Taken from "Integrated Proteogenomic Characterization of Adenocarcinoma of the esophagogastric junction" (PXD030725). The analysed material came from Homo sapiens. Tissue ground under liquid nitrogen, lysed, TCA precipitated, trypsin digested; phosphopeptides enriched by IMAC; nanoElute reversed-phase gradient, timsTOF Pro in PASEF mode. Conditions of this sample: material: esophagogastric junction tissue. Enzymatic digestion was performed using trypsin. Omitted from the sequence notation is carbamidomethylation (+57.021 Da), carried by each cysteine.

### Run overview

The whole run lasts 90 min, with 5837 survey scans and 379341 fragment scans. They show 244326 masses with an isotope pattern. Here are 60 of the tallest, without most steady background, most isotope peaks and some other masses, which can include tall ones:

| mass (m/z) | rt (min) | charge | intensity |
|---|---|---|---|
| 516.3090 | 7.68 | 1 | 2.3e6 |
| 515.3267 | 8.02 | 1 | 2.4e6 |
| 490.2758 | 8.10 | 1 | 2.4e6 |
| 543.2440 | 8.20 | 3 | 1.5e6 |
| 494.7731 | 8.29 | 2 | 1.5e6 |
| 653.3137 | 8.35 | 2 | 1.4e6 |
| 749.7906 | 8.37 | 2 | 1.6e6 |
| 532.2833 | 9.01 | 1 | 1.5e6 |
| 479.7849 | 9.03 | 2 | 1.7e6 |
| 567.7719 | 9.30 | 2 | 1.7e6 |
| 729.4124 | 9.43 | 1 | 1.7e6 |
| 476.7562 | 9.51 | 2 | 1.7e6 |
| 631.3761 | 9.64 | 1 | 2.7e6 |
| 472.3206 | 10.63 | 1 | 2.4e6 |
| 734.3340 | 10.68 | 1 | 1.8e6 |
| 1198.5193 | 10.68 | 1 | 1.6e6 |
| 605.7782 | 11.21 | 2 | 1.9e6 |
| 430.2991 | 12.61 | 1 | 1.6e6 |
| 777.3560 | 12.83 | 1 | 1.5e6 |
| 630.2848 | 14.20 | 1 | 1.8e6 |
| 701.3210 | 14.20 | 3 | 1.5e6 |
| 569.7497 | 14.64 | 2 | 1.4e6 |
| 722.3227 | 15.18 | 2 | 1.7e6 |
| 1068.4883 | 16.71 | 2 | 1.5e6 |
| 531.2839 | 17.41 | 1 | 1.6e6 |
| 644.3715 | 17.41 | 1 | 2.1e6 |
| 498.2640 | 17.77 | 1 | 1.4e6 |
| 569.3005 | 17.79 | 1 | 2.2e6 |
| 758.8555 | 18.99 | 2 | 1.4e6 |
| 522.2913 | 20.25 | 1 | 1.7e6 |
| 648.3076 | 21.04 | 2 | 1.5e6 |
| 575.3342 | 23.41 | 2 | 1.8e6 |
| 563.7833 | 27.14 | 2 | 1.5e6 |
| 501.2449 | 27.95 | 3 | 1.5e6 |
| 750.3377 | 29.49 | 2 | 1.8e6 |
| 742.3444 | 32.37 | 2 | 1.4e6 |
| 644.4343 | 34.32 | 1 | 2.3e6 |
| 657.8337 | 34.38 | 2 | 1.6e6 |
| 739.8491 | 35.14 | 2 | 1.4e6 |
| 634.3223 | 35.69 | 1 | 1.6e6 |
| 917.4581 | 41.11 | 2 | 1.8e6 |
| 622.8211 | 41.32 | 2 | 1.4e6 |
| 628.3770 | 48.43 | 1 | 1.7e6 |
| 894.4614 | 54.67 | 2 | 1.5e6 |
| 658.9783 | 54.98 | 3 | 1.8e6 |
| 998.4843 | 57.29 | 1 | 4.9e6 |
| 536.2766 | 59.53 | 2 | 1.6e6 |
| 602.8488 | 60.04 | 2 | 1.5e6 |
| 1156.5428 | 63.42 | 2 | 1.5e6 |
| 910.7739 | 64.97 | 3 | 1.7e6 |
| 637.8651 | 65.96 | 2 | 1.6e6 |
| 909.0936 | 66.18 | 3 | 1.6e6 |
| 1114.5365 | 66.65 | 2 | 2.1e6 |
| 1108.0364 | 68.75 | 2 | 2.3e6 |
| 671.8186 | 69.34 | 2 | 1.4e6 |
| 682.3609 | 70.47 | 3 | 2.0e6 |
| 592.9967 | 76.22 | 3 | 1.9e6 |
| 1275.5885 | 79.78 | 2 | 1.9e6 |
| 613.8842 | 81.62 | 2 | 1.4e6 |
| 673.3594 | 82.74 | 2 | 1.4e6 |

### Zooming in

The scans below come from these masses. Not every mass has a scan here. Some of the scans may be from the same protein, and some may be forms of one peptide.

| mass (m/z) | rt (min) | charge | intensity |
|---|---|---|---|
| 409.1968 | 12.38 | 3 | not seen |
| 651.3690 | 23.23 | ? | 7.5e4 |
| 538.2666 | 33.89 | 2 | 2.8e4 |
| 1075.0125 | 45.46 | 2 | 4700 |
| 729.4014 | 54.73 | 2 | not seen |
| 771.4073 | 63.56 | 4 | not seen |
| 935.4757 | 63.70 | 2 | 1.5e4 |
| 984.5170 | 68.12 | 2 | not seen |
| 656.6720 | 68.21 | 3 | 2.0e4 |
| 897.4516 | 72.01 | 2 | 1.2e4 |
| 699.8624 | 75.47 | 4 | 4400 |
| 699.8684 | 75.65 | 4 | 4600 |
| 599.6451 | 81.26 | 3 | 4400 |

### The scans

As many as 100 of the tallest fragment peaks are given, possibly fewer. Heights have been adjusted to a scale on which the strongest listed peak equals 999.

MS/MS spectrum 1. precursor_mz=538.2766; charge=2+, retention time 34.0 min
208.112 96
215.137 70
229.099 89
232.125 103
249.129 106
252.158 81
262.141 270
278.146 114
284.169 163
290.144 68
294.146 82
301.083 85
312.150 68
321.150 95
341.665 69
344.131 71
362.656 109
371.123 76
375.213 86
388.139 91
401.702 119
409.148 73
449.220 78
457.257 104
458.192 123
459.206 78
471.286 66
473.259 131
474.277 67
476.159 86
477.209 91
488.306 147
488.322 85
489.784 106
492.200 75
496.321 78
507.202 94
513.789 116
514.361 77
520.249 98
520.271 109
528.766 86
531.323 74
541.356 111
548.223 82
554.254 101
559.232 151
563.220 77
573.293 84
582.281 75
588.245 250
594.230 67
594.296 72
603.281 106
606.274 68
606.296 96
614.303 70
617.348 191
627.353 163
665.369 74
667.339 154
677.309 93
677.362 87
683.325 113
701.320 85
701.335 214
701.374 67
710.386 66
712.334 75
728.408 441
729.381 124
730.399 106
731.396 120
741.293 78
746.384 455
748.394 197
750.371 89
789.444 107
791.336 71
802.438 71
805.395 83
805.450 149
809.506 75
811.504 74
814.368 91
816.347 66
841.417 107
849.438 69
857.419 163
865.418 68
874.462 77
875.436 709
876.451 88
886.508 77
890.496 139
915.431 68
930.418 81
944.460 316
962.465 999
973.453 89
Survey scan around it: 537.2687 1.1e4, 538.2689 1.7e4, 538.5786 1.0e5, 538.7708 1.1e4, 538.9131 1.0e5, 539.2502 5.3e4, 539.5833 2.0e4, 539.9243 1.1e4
Proposed sequence: LSEEELLDK
Confidence in the match: near certain, 99%
From: Interferon-induced 35 kDa protein (IFI35, P80217)
Peak annotations:
262.141 → y2
312.150 → b3-H2O
459.206 → b4
471.286 → y4-NH3
488.306 → y4
588.245 → b5
617.348 → y5
683.325 → b6-H2O
701.335 → b6
746.384 → y6
857.419 → y7-H2O
875.436 → y7
944.460 → y8-H2O
962.465 → y8

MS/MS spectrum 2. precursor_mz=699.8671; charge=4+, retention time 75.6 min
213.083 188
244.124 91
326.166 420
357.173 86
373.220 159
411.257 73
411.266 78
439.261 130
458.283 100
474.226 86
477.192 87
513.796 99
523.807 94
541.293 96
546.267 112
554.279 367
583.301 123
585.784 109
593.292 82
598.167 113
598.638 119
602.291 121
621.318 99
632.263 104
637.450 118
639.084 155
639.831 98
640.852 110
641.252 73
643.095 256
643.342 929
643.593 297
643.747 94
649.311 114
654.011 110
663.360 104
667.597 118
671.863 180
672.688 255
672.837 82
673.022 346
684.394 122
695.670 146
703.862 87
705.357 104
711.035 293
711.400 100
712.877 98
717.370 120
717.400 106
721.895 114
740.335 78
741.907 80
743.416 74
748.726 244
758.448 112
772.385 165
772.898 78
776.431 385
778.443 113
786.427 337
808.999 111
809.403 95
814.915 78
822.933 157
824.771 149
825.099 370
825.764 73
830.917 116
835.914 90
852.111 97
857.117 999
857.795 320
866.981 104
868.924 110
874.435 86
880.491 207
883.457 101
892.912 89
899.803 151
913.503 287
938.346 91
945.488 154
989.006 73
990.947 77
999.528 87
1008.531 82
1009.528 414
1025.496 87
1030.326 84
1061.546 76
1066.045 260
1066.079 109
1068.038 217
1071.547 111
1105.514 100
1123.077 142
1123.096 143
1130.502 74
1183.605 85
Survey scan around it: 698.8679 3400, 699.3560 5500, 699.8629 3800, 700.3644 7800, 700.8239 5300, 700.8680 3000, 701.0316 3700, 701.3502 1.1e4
Proposed sequence: NIPDILDGPELHDVLEIHFQKPTR
Confidence in the match: near certain, 99%
From: Interferon-induced 35 kDa protein (IFI35, P80217)
Peak annotations:
373.220 → y3
513.796 → y8 2+
554.279 → int. PDILD
643.095 → y22 4+
672.688 → y17 3+
673.022 → y17 3+ 13C
684.394 → y11 2+
711.035 → y18 3+
741.907 → y12 2+
748.726 → y19 3+
776.431 → y6
786.427 → y20 3+
824.771 → y21 3+
825.099 → y21 3+ 13C
857.117 → y22 3+
866.981 → y14 2+
913.503 → y7
999.528 → y17-H2O 2+
1008.531 → y17 2+
1066.045 → y18 2+

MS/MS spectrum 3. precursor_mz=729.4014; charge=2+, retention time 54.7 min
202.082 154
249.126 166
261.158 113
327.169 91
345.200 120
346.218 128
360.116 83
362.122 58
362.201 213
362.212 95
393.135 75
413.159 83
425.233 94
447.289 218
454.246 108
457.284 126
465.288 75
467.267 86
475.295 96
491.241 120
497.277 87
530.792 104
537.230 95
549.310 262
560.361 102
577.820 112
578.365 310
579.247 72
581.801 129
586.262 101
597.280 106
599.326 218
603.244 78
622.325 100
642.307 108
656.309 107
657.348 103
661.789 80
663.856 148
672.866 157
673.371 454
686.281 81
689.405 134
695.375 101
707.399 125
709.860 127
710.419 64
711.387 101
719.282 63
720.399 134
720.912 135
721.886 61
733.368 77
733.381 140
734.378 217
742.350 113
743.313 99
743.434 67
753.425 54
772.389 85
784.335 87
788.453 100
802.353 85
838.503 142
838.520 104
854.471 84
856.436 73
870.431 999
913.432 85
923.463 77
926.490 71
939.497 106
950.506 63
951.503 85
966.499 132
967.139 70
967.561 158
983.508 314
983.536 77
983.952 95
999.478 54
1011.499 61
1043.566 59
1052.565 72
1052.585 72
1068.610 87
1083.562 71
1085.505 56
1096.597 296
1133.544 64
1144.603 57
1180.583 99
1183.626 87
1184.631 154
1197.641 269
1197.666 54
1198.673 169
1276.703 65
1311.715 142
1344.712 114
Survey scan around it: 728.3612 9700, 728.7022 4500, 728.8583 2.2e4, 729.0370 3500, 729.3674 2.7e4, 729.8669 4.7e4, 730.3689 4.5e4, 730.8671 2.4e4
Proposed sequence: LFTILHLEESQK
Confidence in the match: near certain, 99%
From: Calcium uniporter regulatory subunit MCUb, mitochondrial (MCUB, Q9NWR8)
Peak annotations:
261.158 → b2
362.201 → y3
362.212 → b3
457.284 → b4-H2O
475.295 → b4
491.241 → y4
599.326 → y10 2+
663.856 → y11-H2O 2+
672.866 → y11 2+
720.399 → precursor-H2O 2+
733.368 → y6
838.520 → b7
870.431 → y7
966.499 → y8-NH3
967.561 → b8
983.508 → y8
1068.610 → a9
1096.597 → b9
1183.626 → b10
1197.641 → y10
1311.715 → b11
1344.712 → y11

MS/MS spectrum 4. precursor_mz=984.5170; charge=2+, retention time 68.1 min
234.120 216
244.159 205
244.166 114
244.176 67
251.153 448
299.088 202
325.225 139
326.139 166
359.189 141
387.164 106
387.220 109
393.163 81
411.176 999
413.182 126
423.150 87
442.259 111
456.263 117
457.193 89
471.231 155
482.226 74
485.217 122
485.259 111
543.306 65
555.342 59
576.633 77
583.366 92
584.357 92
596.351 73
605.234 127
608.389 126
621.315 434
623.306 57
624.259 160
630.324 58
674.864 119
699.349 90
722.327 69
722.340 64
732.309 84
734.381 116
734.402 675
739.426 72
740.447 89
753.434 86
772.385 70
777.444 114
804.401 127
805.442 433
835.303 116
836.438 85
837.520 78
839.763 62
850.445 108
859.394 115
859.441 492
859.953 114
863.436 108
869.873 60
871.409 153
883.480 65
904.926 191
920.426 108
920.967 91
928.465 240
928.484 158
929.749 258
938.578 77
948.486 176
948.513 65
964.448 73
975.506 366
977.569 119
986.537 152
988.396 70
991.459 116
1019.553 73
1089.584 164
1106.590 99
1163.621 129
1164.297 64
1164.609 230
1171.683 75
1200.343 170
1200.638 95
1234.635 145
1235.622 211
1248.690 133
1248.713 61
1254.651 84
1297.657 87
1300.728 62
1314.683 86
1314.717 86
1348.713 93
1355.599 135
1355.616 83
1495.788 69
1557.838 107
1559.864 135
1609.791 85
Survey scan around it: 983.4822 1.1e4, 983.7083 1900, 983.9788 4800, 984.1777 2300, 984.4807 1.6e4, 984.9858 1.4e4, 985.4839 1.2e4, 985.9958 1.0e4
Proposed sequence: IHCPLLAGSALITFDDPK
Confidence in the match: near certain, 99%
From: Interferon-induced 35 kDa protein (IFI35, P80217)
Peak annotations:
244.166 → y2
251.153 → b2
359.189 → y3
393.163 → b3-H2O
411.176 → b3
457.193 → y4-NH3
621.315 → b5
722.340 → y6
734.402 → b6
777.444 → a7
805.442 → b7
850.445 → y16-H2O 2+
859.441 → y16 2+
948.513 → y8
975.506 → precursor-H2O 2+
1019.553 → y9
1106.590 → y10
1234.635 → y12
1557.838 → y15

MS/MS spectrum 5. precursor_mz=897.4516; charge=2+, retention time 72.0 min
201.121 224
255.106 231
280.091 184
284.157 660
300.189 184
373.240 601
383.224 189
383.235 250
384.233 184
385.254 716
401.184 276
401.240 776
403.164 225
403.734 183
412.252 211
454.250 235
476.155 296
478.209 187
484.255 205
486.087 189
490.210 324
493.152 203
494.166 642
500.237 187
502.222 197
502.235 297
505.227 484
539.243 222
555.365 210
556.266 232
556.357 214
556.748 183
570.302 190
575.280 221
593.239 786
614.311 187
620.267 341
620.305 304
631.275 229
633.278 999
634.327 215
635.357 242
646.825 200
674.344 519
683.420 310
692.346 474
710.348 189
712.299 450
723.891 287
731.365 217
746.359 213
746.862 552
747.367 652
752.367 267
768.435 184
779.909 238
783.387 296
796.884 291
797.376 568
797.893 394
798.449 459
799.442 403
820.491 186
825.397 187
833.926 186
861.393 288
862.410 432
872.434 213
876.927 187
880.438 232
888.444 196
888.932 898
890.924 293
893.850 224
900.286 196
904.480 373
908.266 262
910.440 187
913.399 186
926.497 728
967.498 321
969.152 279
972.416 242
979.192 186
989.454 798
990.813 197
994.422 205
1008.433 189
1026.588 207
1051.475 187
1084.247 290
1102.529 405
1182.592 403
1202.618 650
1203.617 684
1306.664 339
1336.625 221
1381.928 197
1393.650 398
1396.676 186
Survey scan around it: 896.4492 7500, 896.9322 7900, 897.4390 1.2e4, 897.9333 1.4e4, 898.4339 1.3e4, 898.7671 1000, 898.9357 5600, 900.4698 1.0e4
Proposed sequence: LSTVGSFLQDLQNEDK
Confidence in the match: near certain, 99%
From: Calcium uniporter regulatory subunit MCUb, mitochondrial (MCUB, Q9NWR8)
Peak annotations:
201.121 → b2
284.157 → b3-H2O
373.240 → a4
383.224 → b4-H2O
401.240 → b4
505.227 → y4
633.278 → y5
674.344 → b7-H2O
692.346 → b7
746.359 → y6
746.862 → y13 2+
747.367 → y13 2+ 13C
797.376 → y14 2+
861.393 → y7
888.444 → precursor-H2O 2+
888.932 → precursor-NH3 2+
972.416 → y8-NH3
989.454 → y8
1102.529 → y9
1336.625 → y11
1393.650 → y12

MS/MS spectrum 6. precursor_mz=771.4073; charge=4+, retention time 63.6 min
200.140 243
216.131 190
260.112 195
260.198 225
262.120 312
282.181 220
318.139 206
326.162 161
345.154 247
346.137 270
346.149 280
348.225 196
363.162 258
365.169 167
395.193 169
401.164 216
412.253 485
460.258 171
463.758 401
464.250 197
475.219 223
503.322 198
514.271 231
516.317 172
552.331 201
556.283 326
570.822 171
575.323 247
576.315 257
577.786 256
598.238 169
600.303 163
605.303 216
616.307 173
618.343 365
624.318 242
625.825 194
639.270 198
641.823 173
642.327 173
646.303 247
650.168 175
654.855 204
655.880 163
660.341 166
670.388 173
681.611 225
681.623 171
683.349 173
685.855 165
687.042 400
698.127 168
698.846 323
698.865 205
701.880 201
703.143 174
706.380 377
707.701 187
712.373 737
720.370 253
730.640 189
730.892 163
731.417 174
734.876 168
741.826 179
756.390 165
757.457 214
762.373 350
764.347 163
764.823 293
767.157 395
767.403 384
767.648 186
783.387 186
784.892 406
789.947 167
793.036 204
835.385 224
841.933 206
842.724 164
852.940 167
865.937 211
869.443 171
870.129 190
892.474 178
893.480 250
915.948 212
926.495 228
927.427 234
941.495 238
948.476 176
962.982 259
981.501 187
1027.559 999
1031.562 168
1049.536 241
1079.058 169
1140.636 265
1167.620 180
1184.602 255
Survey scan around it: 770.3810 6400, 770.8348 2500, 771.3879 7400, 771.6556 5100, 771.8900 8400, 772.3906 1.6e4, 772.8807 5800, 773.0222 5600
Proposed sequence: FNTLAELVHHHSTVADGLITTLHYPAPK
Confidence in the match: very likely, 90%
From: Tyrosine-protein kinase ABL1 (ABL1, P00519)
Peak annotations:
262.120 → b2
345.154 → b3-H2O
346.137 → b3-NH3
363.162 → b3
412.253 → y4
463.758 → y8 2+
570.822 → y10 2+
575.323 → y5
641.823 → b11-NH3 2+
642.327 → b11-NH3 2+ 13C
655.880 → y12 2+
712.373 → y6
767.157 → precursor-NH3 4+
767.403 → precursor-NH3 4+ 13C
767.648 → precursor-NH3 4+ 13C2
784.892 → b14-H2O 2+
892.474 → y17 2+
926.495 → y8
962.982 → b18-H2O 2+
1027.559 → y9
1079.058 → b20 2+
1140.636 → y10

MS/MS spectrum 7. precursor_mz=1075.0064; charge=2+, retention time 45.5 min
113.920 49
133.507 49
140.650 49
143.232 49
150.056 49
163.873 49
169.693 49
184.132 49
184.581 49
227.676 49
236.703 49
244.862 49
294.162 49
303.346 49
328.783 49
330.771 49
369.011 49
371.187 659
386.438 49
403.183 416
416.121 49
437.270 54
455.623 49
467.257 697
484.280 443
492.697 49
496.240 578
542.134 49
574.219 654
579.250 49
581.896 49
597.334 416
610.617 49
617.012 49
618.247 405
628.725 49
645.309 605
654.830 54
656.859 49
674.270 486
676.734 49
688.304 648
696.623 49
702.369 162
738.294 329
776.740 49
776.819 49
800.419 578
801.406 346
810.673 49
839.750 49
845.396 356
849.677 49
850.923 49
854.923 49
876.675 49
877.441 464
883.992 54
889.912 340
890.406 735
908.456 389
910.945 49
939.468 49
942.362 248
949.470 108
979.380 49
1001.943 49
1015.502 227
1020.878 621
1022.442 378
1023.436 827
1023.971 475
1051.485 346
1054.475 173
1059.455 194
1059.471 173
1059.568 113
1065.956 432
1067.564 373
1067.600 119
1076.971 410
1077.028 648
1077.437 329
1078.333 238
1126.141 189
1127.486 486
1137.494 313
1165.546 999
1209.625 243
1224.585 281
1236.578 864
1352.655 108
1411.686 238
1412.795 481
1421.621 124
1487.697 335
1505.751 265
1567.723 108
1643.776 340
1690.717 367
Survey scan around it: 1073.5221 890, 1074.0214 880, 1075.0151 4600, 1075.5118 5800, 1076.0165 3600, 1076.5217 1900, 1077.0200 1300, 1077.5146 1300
Proposed sequence: ELQICPATAGSGPAATQDFSK
Confidence in the match: very likely, 90%
From: Tyrosine-protein kinase ABL1 (ABL1, P00519)
Peak annotations:
371.187 → b3
467.257 → b4-NH3
484.280 → b4
496.240 → y4
889.912 → y18 2+
1165.546 → y12
1236.578 → y13
1487.697 → y16-H2O
1505.751 → y16

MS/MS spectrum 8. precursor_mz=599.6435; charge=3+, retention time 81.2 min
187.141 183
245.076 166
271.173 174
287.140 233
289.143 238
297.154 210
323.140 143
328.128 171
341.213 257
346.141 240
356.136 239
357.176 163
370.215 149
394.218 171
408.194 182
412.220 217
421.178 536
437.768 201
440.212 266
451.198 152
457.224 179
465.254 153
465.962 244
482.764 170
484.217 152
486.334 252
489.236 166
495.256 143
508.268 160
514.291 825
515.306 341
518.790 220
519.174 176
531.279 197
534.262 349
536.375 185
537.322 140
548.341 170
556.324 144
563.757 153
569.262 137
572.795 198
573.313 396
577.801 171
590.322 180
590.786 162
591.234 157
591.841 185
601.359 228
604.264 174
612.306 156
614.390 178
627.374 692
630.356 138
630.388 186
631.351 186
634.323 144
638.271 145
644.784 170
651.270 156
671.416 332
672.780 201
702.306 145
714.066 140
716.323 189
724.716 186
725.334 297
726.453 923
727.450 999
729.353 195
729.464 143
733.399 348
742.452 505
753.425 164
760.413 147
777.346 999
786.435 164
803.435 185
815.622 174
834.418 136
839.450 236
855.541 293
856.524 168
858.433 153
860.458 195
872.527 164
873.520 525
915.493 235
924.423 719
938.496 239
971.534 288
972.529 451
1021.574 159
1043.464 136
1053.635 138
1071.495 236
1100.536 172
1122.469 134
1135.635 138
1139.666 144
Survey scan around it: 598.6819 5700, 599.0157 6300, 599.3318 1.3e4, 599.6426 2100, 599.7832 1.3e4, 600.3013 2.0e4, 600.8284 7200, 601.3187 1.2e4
Proposed sequence: HAPDLQDFFVLPELR
Confidence in the match: near certain, 99%
From: Sorting nexin-21 (SNX21, Q969T3)
Peak annotations:
271.173 → y2-NH3
357.176 → int. DLQ
421.178 → b4
514.291 → y4
534.262 → b5
627.374 → y5
716.323 → int. PDLQDF
726.453 → y6
777.346 → b7
873.520 → y7
924.423 → b8
1071.495 → b9
1135.635 → y9

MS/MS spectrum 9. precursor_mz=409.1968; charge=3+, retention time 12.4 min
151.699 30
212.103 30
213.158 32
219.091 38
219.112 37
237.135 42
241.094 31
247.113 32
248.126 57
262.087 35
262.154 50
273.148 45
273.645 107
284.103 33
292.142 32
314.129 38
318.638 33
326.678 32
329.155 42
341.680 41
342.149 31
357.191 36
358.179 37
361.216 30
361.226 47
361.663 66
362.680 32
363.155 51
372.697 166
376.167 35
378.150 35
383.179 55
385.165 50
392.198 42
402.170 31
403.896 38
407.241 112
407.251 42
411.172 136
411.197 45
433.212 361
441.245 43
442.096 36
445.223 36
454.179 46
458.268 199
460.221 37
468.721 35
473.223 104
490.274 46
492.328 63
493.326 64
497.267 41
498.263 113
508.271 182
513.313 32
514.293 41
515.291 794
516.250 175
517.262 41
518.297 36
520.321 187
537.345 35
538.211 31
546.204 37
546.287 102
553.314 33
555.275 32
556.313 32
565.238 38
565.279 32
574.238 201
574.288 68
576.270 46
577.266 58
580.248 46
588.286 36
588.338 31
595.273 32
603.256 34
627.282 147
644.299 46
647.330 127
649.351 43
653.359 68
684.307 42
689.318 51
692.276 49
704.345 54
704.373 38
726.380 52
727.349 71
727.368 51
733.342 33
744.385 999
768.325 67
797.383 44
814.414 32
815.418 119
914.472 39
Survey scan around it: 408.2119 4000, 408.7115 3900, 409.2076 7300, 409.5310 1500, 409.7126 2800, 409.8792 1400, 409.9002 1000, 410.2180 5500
Proposed sequence: HSWYHGPVSR
Confidence in the match: near certain, 99%
From: Tyrosine-protein kinase ABL1 (ABL1, P00519) (or a close relative)
Peak annotations:
262.154 → y2
292.142 → int. HGP
326.678 → y6 2+
361.216 → y3
383.179 → a3
411.172 → b3
441.245 → y4-NH3
458.268 → y4
498.263 → y5-NH3
515.291 → y5
574.238 → b4
768.325 → b6
815.418 → y7

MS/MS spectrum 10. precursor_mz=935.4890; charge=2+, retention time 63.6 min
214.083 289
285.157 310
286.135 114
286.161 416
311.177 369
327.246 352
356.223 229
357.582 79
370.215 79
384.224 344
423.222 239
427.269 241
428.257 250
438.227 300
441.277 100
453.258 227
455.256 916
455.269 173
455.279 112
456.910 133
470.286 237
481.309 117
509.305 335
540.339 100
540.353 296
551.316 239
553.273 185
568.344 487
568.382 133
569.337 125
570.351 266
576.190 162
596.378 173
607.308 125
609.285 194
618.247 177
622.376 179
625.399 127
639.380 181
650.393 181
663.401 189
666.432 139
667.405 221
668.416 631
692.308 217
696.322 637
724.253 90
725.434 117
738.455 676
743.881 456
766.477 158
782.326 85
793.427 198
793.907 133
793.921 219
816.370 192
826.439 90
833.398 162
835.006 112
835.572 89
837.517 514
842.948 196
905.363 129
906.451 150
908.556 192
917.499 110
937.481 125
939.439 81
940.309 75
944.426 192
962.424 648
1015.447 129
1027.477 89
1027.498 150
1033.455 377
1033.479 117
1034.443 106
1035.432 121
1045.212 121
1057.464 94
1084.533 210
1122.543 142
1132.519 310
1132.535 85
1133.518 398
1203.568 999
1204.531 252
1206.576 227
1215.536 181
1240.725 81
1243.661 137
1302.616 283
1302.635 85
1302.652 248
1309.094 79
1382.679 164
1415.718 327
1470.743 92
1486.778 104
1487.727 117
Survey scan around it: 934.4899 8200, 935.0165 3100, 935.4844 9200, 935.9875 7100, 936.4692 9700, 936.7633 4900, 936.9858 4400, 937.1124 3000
Proposed sequence: ANVVALVAVAEHSGEFEK
Confidence in the match: near certain, 99%
From: Deoxyribonuclease TATDN3 (TATDN3, Q17R31)
Peak annotations:
285.157 → b3
384.224 → b4
423.222 → y3
427.269 → a5
438.227 → b5-NH3
455.256 → b5
540.353 → a6
551.316 → b6-NH3
568.344 → b6
609.285 → y5
650.393 → b7-NH3
667.405 → b7
696.322 → y6
738.455 → b8
743.881 → y14 2+
793.427 → y15 2+
837.517 → b9
842.948 → y16 2+
908.556 → b10
944.426 → y8-H2O
962.424 → y8
1015.447 → y9-H2O
1033.455 → y9
1132.535 → y10
1203.568 → y11
1243.661 → b13-H2O
1302.635 → y12
1415.718 → y13
1486.778 → y14

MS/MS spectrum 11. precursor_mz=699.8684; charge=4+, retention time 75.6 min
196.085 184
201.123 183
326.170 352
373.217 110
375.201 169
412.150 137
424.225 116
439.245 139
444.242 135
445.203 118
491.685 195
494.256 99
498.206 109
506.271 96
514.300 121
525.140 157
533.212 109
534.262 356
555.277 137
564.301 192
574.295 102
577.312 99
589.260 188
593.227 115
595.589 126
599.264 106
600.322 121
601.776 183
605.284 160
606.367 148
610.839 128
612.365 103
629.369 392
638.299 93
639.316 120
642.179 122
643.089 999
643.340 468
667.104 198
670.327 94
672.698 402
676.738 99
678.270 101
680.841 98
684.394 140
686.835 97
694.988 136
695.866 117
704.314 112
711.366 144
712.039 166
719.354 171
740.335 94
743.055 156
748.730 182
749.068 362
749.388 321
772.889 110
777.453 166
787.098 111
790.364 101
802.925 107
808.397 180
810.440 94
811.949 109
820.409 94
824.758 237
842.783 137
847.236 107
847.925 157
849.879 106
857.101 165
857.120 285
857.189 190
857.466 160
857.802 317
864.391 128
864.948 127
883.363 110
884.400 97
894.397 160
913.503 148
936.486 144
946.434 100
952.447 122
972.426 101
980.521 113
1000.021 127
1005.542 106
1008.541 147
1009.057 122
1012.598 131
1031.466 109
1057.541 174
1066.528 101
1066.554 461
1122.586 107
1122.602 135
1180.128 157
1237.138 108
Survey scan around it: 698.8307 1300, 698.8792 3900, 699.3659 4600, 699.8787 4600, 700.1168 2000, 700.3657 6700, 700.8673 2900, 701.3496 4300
The same precursor as scan 2 and at about the same time. The peaks in common include scan 2's y7, y11 2+, y17 2+, y17 3+, y19 3+, y21 3+, y22 3+ and y22 4+.
Proposed sequence: NIPDILDGPELHDVLEIHFQKPTR
Confidence in the match: toss-up, 60%
Next best: something unlisted [toss-up, 40%]
From: Interferon-induced 35 kDa protein (IFI35, P80217), if the peptide is right
Peak annotations:
373.217 → y3
629.369 → y5
643.089 → y22 4+
643.340 → y22 4+ 13C
672.698 → y17 3+
684.394 → y11 2+
748.730 → y19 3+
749.068 → y19 3+ 13C
810.440 → y13 2+
820.409 → b8-H2O
824.758 → y21 3+
857.120 → y22 3+
913.503 → y7
1000.021 → y17-NH3 2+
1008.541 → y17 2+
1057.541 → y18-NH3 2+
1122.586 → y19 2+

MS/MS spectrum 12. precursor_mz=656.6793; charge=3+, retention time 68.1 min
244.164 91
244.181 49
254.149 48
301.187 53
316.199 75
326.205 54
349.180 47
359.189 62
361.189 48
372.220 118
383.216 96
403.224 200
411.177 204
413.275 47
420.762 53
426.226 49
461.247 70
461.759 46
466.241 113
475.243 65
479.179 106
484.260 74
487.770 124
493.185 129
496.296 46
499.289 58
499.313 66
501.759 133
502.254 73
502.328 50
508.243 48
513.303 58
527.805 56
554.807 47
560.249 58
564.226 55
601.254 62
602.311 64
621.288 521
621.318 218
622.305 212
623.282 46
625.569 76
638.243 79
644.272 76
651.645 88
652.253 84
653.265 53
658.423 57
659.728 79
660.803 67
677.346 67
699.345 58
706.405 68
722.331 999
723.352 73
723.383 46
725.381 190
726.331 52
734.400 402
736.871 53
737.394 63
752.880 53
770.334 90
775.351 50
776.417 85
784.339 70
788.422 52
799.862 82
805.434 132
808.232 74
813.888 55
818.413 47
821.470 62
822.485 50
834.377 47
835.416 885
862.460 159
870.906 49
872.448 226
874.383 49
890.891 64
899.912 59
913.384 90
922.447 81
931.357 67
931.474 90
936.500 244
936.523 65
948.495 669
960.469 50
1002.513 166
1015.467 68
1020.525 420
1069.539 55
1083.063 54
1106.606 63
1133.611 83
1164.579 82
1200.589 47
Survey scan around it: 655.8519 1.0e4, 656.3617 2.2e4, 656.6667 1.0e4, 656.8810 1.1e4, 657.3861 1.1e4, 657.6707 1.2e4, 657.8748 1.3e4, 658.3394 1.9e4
The same neutral mass as scan 4, in a different charge state and at about the same time. Recurring here: that scan's b3, b5, b6, b7, y2, y3, y6 and y8.
Proposed sequence: IHCPLLAGSALITFDDPK
Confidence in the match: near certain, 99%
From: Interferon-induced 35 kDa protein (IFI35, P80217)
Peak annotations:
244.164 → y2
359.189 → y3
403.224 → b7 2+
411.177 → b3
466.241 → b9-H2O 2+
475.243 → b9 2+
479.179 → int. TFDD
484.260 → int. CPLL
501.759 → b10-H2O 2+
508.243 → b4
621.288 → y5
621.318 → b5
706.405 → a6
722.331 → y6
734.400 → b6
805.434 → b7
835.416 → y7
862.460 → b8
931.474 → b9-H2O
948.495 → y8
1002.513 → b10-H2O
1020.525 → b10
1133.611 → b11
Likely also present: KEAGIPEFYDYDVALIK [z=3] - b5 499.289, b7 725.381, y7 821.470, b8 872.448, y8 936.500

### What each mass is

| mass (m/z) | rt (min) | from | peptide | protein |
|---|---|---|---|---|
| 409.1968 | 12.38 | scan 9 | HSWYHGPVSR | ABL1 (or a close relative) |
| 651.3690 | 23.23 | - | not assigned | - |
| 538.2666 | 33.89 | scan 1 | LSEEELLDK | IFI35 |
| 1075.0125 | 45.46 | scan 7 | ELQICPATAGSGPAATQDFSK | ABL1 |
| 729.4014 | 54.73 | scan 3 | LFTILHLEESQK | MCUB |
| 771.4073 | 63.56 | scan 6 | FNTLAELVHHHSTVADGLITTLHYPAPK | ABL1 |
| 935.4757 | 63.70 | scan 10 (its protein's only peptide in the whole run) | ANVVALVAVAEHSGEFEK | TATDN3 (rests on one peptide) |
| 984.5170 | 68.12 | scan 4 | IHCPLLAGSALITFDDPK | IFI35 |
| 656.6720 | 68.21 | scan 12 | IHCPLLAGSALITFDDPK | IFI35 |
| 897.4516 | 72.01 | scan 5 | LSTVGSFLQDLQNEDK | MCUB |
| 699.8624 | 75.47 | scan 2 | NIPDILDGPELHDVLEIHFQKPTR | IFI35 |
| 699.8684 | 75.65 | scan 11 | NIPDILDGPELHDVLEIHFQKPTR (uncertain) | IFI35, if the peptide is right |
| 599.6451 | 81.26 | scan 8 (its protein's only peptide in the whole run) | HAPDLQDFFVLPELR | SNX21 (rests on one peptide) |

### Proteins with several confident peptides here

- Scans 1, 2, 4 and 12: 3 peptides of Interferon-induced 35 kDa protein (IFI35, P80217). These scans cover residues 72-89, 146-154 and 237-260 of its 286 residues. Scan 11 may belong here too.
- Scans 3 and 5: 2 peptides of Calcium uniporter regulatory subunit MCUb, mitochondrial (MCUB, Q9NWR8). These scans cover residues 90-105 and 171-182 of its 336 residues.
- Scans 6, 7 and 9: 3 peptides of Tyrosine-protein kinase ABL1 (ABL1, P00519). These scans cover residues 125-134, 192-219 and 1096-1116 of its 1130 residues. 1 of the peptides could also come from a close relative.